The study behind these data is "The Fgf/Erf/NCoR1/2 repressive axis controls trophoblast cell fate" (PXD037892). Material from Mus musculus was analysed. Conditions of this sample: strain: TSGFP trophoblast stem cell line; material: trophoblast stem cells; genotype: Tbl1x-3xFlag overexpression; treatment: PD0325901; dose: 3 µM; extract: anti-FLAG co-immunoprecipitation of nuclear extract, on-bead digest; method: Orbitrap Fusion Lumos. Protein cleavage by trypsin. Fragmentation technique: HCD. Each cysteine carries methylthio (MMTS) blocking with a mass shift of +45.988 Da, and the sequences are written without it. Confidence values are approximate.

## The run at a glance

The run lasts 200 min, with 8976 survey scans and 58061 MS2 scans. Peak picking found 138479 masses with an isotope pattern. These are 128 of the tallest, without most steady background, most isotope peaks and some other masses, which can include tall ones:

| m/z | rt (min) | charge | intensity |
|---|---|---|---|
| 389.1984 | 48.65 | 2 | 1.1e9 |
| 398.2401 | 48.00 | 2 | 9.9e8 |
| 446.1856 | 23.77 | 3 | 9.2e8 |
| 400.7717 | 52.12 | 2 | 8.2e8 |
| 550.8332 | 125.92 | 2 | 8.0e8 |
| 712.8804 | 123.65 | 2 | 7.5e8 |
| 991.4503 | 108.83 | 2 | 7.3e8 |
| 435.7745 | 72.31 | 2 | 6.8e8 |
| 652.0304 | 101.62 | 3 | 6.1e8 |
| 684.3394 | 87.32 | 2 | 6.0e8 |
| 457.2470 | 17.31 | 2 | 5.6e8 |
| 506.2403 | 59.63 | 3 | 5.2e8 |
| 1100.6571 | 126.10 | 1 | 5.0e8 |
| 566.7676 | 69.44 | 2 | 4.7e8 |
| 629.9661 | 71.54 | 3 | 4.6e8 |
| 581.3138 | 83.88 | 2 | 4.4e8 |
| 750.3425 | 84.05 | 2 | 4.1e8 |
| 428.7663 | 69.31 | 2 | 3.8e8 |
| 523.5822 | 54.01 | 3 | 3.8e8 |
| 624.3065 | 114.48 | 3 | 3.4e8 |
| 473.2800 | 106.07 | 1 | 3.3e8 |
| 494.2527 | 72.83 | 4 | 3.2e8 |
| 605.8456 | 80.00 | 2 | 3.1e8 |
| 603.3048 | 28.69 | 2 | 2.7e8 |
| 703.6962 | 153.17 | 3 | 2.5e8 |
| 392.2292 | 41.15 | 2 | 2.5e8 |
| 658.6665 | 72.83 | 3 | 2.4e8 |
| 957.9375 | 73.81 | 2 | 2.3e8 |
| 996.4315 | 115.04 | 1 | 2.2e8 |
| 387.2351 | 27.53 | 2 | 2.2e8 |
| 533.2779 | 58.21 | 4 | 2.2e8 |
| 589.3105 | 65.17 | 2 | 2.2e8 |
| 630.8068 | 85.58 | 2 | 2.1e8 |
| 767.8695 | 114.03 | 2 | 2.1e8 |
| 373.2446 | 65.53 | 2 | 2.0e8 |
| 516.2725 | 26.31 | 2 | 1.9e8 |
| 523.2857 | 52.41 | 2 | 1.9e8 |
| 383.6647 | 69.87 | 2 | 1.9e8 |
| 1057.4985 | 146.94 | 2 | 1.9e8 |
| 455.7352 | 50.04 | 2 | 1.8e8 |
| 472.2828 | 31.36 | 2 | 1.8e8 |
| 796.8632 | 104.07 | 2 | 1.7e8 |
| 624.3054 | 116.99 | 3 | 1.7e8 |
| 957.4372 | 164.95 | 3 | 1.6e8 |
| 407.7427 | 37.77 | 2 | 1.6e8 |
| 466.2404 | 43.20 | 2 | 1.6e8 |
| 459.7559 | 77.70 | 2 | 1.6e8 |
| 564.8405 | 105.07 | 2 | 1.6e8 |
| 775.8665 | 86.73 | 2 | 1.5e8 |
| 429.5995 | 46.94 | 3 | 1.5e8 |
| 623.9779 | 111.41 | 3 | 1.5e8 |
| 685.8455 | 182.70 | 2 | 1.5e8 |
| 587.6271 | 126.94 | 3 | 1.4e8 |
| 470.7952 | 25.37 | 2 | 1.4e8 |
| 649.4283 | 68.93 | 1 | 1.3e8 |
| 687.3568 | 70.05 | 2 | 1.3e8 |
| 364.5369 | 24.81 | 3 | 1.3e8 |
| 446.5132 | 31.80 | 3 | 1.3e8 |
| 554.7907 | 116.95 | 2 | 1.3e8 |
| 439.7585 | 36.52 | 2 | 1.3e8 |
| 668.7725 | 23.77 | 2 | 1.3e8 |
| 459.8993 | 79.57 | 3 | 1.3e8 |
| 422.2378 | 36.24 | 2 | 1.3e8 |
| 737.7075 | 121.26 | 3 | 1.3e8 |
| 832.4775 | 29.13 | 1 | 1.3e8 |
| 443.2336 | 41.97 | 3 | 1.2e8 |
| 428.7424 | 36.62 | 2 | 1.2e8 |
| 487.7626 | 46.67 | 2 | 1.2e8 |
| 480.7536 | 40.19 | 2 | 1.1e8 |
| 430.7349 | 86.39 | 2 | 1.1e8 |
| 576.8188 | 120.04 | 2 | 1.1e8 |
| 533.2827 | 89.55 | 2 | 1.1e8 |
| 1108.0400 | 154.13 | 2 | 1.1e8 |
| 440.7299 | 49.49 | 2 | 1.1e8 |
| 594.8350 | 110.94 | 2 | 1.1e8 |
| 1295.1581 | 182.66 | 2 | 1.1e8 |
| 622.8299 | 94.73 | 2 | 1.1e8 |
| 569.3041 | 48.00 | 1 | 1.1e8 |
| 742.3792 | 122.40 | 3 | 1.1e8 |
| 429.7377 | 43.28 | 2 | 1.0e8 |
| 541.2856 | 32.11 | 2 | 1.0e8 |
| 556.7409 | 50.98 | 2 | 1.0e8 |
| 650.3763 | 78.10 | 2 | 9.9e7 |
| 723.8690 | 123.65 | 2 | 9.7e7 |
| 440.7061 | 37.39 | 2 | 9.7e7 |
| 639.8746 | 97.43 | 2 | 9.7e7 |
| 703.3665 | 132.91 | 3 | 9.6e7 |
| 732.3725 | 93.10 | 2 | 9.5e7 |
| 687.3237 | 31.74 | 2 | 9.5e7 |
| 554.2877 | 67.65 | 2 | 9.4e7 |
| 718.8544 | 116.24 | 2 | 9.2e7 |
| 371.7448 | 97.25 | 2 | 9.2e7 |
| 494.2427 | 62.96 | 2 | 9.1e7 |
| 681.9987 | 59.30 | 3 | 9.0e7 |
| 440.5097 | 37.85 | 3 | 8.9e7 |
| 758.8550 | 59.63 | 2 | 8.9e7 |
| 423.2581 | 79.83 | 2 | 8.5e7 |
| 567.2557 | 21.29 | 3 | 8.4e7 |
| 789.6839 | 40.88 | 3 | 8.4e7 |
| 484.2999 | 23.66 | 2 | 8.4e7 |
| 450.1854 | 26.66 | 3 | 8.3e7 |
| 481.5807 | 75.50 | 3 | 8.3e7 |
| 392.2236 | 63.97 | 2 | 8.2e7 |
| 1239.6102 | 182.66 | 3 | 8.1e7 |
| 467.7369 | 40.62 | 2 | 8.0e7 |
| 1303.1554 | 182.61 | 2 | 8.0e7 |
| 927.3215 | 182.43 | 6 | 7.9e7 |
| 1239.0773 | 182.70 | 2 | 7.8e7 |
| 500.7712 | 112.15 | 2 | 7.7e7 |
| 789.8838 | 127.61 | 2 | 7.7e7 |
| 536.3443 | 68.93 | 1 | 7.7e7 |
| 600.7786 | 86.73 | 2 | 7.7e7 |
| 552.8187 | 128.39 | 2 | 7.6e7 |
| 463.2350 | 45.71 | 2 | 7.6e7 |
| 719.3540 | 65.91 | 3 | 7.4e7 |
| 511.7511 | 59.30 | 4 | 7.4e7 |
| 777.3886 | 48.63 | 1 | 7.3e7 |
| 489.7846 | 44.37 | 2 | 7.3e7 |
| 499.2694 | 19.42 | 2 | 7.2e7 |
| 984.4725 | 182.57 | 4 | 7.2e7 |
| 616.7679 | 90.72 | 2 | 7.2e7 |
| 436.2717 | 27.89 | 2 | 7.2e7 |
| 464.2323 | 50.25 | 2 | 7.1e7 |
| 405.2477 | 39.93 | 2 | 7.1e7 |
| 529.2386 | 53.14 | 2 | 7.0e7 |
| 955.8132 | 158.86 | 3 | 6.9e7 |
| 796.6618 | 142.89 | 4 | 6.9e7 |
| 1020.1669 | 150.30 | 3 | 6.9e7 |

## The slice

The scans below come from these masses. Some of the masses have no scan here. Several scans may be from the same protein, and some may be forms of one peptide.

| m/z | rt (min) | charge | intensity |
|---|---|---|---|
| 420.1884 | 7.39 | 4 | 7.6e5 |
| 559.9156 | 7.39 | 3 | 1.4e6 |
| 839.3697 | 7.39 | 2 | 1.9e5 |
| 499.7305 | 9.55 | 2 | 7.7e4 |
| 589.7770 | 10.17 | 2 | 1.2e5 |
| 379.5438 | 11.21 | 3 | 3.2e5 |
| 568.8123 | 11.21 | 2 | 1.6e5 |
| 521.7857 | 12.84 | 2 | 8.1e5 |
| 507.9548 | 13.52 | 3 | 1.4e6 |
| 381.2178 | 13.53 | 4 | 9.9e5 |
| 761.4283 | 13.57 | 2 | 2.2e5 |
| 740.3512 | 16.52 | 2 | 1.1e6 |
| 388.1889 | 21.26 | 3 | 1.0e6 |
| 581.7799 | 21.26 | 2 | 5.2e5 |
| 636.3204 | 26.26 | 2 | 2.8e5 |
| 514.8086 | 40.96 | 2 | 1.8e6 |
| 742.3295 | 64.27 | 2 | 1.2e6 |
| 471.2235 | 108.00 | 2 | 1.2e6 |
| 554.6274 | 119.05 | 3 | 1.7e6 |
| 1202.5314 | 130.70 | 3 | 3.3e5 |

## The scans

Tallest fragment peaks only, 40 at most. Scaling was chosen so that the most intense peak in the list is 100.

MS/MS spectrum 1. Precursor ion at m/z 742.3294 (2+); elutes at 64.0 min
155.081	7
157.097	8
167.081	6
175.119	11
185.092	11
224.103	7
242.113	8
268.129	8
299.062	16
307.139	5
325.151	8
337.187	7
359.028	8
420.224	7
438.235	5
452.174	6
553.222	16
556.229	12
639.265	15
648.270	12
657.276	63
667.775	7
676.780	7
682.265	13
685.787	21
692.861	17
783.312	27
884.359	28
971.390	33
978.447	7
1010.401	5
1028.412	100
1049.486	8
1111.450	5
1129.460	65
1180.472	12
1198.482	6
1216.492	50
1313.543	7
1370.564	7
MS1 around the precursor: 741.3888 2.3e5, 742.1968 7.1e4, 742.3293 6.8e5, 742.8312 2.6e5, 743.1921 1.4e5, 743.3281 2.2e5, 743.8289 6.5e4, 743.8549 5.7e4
Candidate sequences: {"LGPSTGSTTETQCR": "firm"}
From: Zinc finger CCCH domain-containing protein 13 (Zc3h13, E9Q784)
Identified fragments:
155.081 internal GP
157.097 internal PS-CO
167.081 internal PS-H2O
175.119 y1
185.092 internal PS
224.103 internal GPS-H2O
242.113 internal GPS
337.187 b4-H2O
438.235 b5-H2O
452.174 y3
553.222 y4
556.229 y10-H2O^2
648.270 y12-H2O^2
657.276 y12^2
676.780 y13-H2O^2
682.265 y5
685.787 y13^2
783.312 y6
884.359 y7
971.390 y8
1010.401 y9-H2O
1028.412 y9
1111.450 y10-H2O
1129.460 y10
1198.482 y11-H2O
1216.492 y11
1313.543 y12
1370.564 y13

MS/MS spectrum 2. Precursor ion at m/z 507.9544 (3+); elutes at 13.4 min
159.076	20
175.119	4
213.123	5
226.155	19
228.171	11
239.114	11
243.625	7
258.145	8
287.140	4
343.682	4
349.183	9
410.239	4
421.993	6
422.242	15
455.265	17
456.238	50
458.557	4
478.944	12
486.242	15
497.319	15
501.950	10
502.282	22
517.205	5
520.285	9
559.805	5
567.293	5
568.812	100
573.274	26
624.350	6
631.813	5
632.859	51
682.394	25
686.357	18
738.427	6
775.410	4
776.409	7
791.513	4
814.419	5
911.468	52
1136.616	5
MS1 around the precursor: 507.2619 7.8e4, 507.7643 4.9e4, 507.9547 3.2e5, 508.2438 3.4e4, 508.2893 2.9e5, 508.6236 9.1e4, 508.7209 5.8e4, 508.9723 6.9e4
Candidate sequences: {"SAVKPKPQLSHSSR": "firm"}
From: E3 ubiquitin-protein ligase RBBP6 (Rbbp6, P97868)
Identified fragments:
159.076 b2
175.119 y1
226.155 internal KP
228.171 internal VK
243.625 y4^2
258.145 b3
287.140 y5^2
343.682 y6^2
349.183 y3
410.239 b8-NH3^2
422.242 y11^3
455.265 y12^3
456.238 y8^2
478.944 y13^3
486.242 y4
501.950 precursor-H2O^3
502.282 precursor-NH3^3
520.285 y9^2
559.805 y10-H2O^2
568.812 y10^2
573.274 y5
624.350 y11-NH3^2
632.859 y11^2
682.394 y12^2
686.357 y6
814.419 y7
911.468 y8
1136.616 y10

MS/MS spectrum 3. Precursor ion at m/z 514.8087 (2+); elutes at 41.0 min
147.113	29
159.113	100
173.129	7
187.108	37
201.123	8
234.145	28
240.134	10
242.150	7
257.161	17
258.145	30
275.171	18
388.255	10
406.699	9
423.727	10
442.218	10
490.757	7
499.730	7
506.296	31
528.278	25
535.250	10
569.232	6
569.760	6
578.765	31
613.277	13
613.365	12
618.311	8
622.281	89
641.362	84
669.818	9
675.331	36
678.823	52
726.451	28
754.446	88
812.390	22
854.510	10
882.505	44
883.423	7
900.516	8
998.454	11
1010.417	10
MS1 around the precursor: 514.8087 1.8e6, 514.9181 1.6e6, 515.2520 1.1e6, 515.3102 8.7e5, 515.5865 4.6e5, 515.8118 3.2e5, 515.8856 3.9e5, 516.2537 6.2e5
Candidate sequences: {"REEIIIQK": "good"}
From: Zinc finger CCCH domain-containing protein 13 (Zc3h13, E9Q784)
Identified fragments:
147.113 y1
242.150 internal IQ
257.161 y2-H2O
258.145 y2-NH3
275.171 y2
388.255 y3
506.296 precursor-NH3^2
528.278 b4
613.365 a5
641.362 b5
726.451 a6
754.446 b6
854.510 a7
882.505 b7

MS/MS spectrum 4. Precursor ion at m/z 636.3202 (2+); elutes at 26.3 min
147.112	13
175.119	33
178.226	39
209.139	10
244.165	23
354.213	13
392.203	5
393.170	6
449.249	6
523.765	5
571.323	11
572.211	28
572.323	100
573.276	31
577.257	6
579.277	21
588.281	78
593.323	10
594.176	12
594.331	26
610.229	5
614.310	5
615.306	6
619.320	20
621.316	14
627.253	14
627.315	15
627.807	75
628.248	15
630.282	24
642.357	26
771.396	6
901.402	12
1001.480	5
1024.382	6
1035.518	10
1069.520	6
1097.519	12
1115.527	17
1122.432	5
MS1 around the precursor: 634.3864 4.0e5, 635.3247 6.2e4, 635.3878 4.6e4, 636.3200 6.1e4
Candidate sequences: {"RNTEEPSSPVR": "firm"}
From: Zinc finger CCCH domain-containing protein 13 (Zc3h13, E9Q784)
Identified fragments:
175.119 y1
354.213 y3-NH3
627.315 precursor-H2O^2
627.807 precursor-NH3^2
630.282 b5
642.357 y6
771.396 y7
901.402 b8
1001.480 y9
1069.520 a10
1097.519 b10
1115.527 y10

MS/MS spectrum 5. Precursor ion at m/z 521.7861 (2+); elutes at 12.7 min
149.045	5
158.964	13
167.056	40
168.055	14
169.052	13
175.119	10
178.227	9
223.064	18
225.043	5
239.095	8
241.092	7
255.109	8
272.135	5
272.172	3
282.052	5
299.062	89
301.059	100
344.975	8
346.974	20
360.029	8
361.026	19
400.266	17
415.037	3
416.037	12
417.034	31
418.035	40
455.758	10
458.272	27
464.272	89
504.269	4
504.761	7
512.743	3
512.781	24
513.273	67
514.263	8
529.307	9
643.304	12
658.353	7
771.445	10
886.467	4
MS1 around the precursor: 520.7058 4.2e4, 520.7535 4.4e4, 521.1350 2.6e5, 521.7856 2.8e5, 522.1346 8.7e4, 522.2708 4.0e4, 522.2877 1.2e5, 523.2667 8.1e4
Candidate sequences: {"DRIEEKPR": "firm"}
From: Zinc finger CCCH domain-containing protein 13 (Zc3h13, E9Q784)
Identified fragments:
175.119 y1
255.109 b2-NH3
272.135 b2
272.172 y2
400.266 y3
455.758 y7-NH3^2
464.272 y7^2
512.781 precursor-H2O^2
513.273 precursor-NH3^2
514.263 b4
529.307 y4
643.304 b5
658.353 y5

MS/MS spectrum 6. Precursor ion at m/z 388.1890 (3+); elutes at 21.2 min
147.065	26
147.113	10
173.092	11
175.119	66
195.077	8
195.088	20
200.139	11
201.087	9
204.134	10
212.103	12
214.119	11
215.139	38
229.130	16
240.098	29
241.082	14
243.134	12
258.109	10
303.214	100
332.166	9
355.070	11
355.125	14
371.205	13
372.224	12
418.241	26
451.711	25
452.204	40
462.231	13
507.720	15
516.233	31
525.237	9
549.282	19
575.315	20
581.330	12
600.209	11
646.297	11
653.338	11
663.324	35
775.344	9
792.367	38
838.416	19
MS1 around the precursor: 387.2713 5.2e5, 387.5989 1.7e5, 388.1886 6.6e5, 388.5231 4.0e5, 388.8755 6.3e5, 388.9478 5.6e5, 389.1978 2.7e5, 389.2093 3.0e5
Candidate sequences: {"LEQENMDKR": "firm"}
From: Zinc finger CCCH domain-containing protein 13 (Zc3h13, E9Q784)
Identified fragments:
175.119 y1
215.139 a2
240.098 internal EQ-H2O
243.134 b2
258.109 internal EQ
303.214 y2
332.166 y5^2
418.241 y3
451.711 y7-H2O^2
452.204 y7-NH3^2
516.233 y8-H2O^2
525.237 y8^2
549.282 y4
646.297 y5-NH3
663.324 y5
775.344 y6-NH3
792.367 y6

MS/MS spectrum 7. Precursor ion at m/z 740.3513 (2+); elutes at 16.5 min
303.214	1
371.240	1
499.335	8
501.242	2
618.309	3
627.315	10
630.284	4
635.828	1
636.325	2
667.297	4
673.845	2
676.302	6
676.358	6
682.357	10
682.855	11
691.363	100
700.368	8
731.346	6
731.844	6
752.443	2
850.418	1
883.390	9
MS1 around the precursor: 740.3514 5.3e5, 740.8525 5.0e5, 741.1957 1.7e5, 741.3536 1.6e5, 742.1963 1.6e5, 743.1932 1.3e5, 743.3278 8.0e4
Candidate sequences: {"RNTEEPSS(ph)PVRK": "fair", "RNTEEPS(ph)SPVRK": "speculative"}
Positional isomers that this scan does not fully resolve.
From: Zinc finger CCCH domain-containing protein 13 (Zc3h13, E9Q784)
Identified fragments for the first candidate:
303.214 y2
499.335 y4
501.242 b4
618.309 b11-H3PO4^2
630.284 b5
667.297 b11^2
691.363 precursor-H3PO4^2
731.346 precursor-H2O^2
731.844 precursor-NH3^2
752.443 y7-H3PO4
850.418 y7
883.390 b8-H3PO4

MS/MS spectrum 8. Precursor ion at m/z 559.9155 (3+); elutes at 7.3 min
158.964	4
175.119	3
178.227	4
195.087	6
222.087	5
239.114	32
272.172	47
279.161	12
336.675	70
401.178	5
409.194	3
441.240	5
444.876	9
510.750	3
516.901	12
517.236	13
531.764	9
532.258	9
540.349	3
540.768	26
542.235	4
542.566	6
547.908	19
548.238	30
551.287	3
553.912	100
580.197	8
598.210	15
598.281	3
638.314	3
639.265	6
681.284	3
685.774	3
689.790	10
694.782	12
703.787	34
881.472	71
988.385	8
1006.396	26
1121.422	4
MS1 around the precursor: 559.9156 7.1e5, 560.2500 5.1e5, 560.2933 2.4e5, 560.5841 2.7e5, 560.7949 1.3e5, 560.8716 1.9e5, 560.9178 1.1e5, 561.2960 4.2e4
Candidate sequences: {"ESEHDHRDDREPR": "firm"}
From: Zinc finger CCCH domain-containing protein 13 (Zc3h13, E9Q784)
Identified fragments:
175.119 y1
272.172 y2
279.161 y4^2
336.675 y5^2
401.178 internal DRE
409.194 internal DHR
444.876 y10^3
516.901 y12^3
517.236 y12^3 M+1
531.764 y8-H2O^2
532.258 y8-NH3^2
540.768 y8^2
553.912 precursor-H2O^3
580.197 b5-H2O
598.210 b5
598.281 y9^2
639.265 b10^2
694.782 b11-H2O^2
703.787 b11^2
988.385 b8-H2O
1006.396 b8
1121.422 b9

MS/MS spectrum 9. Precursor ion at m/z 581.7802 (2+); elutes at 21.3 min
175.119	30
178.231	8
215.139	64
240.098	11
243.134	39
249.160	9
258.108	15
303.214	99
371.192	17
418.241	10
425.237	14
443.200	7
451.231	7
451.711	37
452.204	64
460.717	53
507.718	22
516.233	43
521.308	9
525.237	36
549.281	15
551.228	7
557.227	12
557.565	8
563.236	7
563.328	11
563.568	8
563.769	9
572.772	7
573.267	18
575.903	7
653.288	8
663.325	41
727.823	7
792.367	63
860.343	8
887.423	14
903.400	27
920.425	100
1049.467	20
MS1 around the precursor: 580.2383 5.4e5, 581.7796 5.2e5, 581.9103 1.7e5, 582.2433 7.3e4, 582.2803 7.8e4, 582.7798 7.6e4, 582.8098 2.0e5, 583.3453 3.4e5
Same neutral mass as scan 6, in a different charge state and at about the same time. Recurring here: that scan's b2, y1, y2, y3, y4, y5, y6 and y8^2.
Candidate sequences: {"LEQENMDKR": "firm"}
From: Zinc finger CCCH domain-containing protein 13 (Zc3h13, E9Q784)
Identified fragments:
175.119 y1
215.139 a2
240.098 internal EQ-H2O
243.134 b2
258.108 internal EQ
303.214 y2
371.192 b3
418.241 y3
451.711 y7-H2O^2
452.204 y7-NH3^2
460.717 y7^2
516.233 y8-H2O^2
525.237 y8^2
549.281 y4
572.772 precursor-H2O^2
573.267 precursor-NH3^2
663.325 y5
792.367 y6
860.343 b7
903.400 y7-NH3
920.425 y7
1049.467 y8

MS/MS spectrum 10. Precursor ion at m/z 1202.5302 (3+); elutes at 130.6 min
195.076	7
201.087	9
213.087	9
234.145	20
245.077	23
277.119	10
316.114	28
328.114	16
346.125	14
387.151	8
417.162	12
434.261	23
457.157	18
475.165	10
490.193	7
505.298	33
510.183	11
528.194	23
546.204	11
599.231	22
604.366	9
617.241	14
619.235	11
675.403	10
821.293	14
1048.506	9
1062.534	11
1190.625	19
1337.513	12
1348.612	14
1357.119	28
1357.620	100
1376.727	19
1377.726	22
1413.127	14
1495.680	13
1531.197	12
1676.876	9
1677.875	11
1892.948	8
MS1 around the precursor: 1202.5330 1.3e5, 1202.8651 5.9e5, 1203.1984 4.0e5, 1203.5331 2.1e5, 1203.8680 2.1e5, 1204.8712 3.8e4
Candidate sequences: {"ETDEAAFEPDYNESDSESNVSVKEEEAVASISK": "good"}
From: E3 ubiquitin-protein ligase RBBP6 (Rbbp6, P97868)
Identified fragments:
201.087 internal EA
213.087 b2-H2O
234.145 y2
245.077 internal DE
277.119 internal FE
316.114 internal DEA
328.114 b3-H2O
346.125 b3
387.151 internal DEAA
417.162 internal TDEA
434.261 y4
457.157 b4-H2O
475.165 b4
490.193 internal PDYN
505.298 y5
528.194 b5-H2O
546.204 b5
599.231 b6-H2O
604.366 y6
617.241 b6
619.235 internal PDYNE
675.403 y7
1062.534 y10
1190.625 y11
1348.612 y25-NH3^2
1357.119 y25^2
1376.727 y13
1377.726 y13 M+1
1413.127 y26-NH3^2
1676.876 y16
1677.875 y16 M+1
1892.948 y18

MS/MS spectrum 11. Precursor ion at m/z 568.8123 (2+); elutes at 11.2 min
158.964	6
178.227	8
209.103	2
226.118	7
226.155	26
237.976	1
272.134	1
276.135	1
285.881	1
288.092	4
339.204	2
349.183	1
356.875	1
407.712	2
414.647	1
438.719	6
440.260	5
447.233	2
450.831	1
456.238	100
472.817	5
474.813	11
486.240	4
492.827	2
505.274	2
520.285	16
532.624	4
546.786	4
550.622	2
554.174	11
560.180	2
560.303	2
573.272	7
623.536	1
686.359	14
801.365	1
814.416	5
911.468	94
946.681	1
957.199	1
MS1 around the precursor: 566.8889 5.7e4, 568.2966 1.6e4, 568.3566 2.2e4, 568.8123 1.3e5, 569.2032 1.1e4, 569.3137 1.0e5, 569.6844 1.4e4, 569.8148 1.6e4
Compared with scan 2, the neutral mass is about 385.23 Da lighter. The peaks in common include that scan's y3, y4, y5, y6, y7, y8, y8^2 and y9^2.
Candidate sequences: {"PKPQLSHSSR": "firm"}
From: E3 ubiquitin-protein ligase RBBP6 (Rbbp6, P97868)
Identified fragments:
226.118 internal PQ
226.155 b2
339.204 internal PQL
349.183 y3
407.712 y7^2
447.233 y8-H2O^2
456.238 y8^2
486.240 y4
520.285 y9^2
560.303 precursor-NH3^2
573.272 y5
686.359 y6
814.416 y7
911.468 y8

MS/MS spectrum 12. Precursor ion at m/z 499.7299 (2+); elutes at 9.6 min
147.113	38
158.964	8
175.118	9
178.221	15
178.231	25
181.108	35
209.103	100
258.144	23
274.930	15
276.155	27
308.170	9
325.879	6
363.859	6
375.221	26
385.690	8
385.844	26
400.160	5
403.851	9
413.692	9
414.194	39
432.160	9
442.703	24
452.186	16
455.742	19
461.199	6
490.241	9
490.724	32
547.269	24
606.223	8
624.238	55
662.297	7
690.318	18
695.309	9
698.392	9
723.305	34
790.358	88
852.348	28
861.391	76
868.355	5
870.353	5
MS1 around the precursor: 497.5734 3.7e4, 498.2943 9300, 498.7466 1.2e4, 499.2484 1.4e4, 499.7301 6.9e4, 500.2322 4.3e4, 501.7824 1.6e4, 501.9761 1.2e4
Candidate sequences: {"HAGADGDVEK": "firm"}
From: E3 ubiquitin-protein ligase RBBP6 (Rbbp6, P97868)
Identified fragments:
147.113 y1
181.108 a2
209.103 b2
258.144 y2-H2O
276.155 y2
375.221 y3
452.186 b5
490.241 y4
490.724 precursor-H2O^2
547.269 y5
606.223 b7-H2O
624.238 b7
662.297 y6
695.309 a8
723.305 b8
790.358 y8
852.348 b9
861.391 y9

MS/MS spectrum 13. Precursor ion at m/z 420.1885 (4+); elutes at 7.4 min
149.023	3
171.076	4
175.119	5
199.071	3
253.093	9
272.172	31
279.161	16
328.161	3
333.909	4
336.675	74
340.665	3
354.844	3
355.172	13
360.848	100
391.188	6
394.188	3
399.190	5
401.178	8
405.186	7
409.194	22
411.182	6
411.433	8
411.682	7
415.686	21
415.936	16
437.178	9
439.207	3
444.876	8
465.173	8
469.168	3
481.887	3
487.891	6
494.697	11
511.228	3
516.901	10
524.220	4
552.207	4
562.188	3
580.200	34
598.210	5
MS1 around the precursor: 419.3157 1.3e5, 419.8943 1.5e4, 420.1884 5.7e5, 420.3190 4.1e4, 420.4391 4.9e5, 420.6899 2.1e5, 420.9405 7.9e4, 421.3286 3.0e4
The same neutral mass as scan 8, in a different charge state and at about the same time. The peaks in common include scan 8's b5, y1, y2, y4^2, y5^2, y10^3 and y12^3.
Candidate sequences: {"ESEHDHRDDREPR": "firm"}
From: Zinc finger CCCH domain-containing protein 13 (Zc3h13, E9Q784)
Identified fragments:
175.119 y1
199.071 b2-H2O
253.093 internal HD
272.172 y2
279.161 y4^2
328.161 y5-NH3^2
333.909 y10^4
336.675 y5^2
360.848 y8^3
394.188 y6^2
399.190 y9^3
401.178 internal DRE
409.194 internal DHR
415.686 precursor-H2O^4
415.936 precursor-NH3^4
444.876 y10^3
465.173 b4-H2O
469.168 internal SEHD
487.891 y11^3
494.697 b8-H2O^2
516.901 y12^3
524.220 internal DHRD
552.207 b9-H2O^2
580.200 b5-H2O
598.210 b5

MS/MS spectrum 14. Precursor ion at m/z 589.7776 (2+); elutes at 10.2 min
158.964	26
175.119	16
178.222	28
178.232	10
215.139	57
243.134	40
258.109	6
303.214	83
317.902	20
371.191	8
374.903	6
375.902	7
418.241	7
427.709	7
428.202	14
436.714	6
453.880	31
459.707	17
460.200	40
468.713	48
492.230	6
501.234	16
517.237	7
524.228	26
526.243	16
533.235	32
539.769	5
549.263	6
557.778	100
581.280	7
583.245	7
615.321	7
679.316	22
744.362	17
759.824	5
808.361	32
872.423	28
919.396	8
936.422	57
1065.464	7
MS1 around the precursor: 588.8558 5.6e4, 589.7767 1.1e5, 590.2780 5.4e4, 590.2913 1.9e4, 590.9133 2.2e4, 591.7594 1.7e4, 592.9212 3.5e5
Against scan 9, this peptide measures about 15.99 Da heavier. Shared peaks include that scan's b2, b3, y1, y2 and y3. Moved by the same mass, divided by the ion's charge: scan 9's y5 to 679.316, y6 to 808.361, y7 to 936.422, y7^2 to 468.713, y8 to 1065.464.
Candidate sequences: {"LEQENM(ox)DKR": "firm"}
From: Zinc finger CCCH domain-containing protein 13 (Zc3h13, E9Q784)
Identified fragments:
175.119 y1
215.139 a2
243.134 b2
258.109 internal EQ
303.214 y2
371.191 b3
418.241 y3
436.714 y7-CH4SO^2
459.707 y7-H2O^2
460.200 y7-NH3^2
468.713 y7^2
501.234 y8-CH4SO^2
524.228 y8-H2O^2
533.235 y8^2
557.778 precursor-CH4SO^2
615.321 y5-CH4SO
679.316 y5
744.362 y6-CH4SO
808.361 y6
872.423 y7-CH4SO
919.396 y7-NH3
936.422 y7
1065.464 y8

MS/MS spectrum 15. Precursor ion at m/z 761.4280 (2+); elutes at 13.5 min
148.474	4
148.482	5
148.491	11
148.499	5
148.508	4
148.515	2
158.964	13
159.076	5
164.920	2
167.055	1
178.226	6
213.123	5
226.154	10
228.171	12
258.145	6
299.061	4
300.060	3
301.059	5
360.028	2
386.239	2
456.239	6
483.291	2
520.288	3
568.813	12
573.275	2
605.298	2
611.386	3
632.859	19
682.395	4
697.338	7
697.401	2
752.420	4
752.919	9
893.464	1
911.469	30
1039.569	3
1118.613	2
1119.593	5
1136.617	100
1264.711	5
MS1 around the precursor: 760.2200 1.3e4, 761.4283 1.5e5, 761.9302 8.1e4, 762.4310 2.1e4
The same neutral mass as scan 2, at another charge and at about the same time. Recurring here: that scan's y5, y8, y8^2, y9^2, y10, y10^2, y11^2 and y12^2.
Candidate sequences: {"SAVKPKPQLSHSSR": "good"}
From: E3 ubiquitin-protein ligase RBBP6 (Rbbp6, P97868)
Identified fragments:
159.076 b2
226.154 internal KP
228.171 internal VK
258.145 b3
386.239 b4
456.239 y8^2
483.291 b5
520.288 y9^2
568.813 y10^2
573.275 y5
611.386 b6
632.859 y11^2
682.395 y12^2
752.420 precursor-H2O^2
752.919 precursor-NH3^2
893.464 y8-H2O
911.469 y8
1039.569 y9
1118.613 y10-H2O
1119.593 y10-NH3
1136.617 y10
1264.711 y11

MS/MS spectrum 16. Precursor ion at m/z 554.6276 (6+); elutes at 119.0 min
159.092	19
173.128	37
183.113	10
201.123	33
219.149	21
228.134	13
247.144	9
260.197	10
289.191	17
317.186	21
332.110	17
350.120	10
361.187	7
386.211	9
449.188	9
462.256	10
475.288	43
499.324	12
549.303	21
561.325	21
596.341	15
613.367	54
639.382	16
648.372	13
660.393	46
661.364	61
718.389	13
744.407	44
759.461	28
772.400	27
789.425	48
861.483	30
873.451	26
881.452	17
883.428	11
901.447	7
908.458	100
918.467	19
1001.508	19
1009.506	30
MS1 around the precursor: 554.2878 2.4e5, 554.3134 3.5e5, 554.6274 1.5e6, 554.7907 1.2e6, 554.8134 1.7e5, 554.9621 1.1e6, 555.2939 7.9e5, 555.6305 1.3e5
Candidate sequences: no peptide assigned
A peptide near this m/z would explain some peaks: VTCVVVDISK (2+), giving b2 201.123, b3 350.120, b4 449.188, y4 462.256, y5 561.325, y6 660.393, y7 759.461, y8 908.458, y9 1009.506

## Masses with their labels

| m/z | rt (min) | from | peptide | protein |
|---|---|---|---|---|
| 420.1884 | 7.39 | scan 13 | ESEHDHRDDREPR | Zc3h13 |
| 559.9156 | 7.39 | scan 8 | ESEHDHRDDREPR | Zc3h13 |
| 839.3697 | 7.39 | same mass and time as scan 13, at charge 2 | ESEHDHRDDREPR | Zc3h13 |
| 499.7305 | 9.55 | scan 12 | HAGADGDVEK | Rbbp6 |
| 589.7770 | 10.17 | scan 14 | LEQENM(ox)DKR | Zc3h13 |
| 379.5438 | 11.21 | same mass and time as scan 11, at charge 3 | PKPQLSHSSR | Rbbp6 |
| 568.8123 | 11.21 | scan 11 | PKPQLSHSSR | Rbbp6 |
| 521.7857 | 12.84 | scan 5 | DRIEEKPR | Zc3h13 |
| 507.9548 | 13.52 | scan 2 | SAVKPKPQLSHSSR | Rbbp6 |
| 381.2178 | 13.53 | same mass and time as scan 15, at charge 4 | SAVKPKPQLSHSSR | Rbbp6 |
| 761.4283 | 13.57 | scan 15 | SAVKPKPQLSHSSR | Rbbp6 |
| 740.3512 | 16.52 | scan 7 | RNTEEPSS(ph)PVRK (site uncertain) | Zc3h13 |
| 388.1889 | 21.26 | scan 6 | LEQENMDKR | Zc3h13 |
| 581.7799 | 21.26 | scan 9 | LEQENMDKR | Zc3h13 |
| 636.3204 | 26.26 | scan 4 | RNTEEPSSPVR | Zc3h13 |
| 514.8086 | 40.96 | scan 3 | REEIIIQK | Zc3h13 |
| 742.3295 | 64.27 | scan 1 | LGPSTGSTTETQCR | Zc3h13 |
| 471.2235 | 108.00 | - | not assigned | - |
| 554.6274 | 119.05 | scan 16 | not assigned | - |
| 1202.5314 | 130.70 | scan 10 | ETDEAAFEPDYNESDSESNVSVKEEEAVASISK | Rbbp6 |

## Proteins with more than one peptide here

- Scans 1, 3, 4, 5, 6, 7, 8, 9, 13 and 14: 7 peptides of Zinc finger CCCH domain-containing protein 13 (Zc3h13, E9Q784). These scans cover residues 30-43, 103-114, 180-195, 288-295 and 434-446 of its 1729 residues.
- Scans 2, 10, 11, 12 and 15: 4 peptides of E3 ubiquitin-protein ligase RBBP6 (Rbbp6, P97868). These scans cover residues 1610-1623, 1631-1663 and 1750-1759 of its 1790 residues.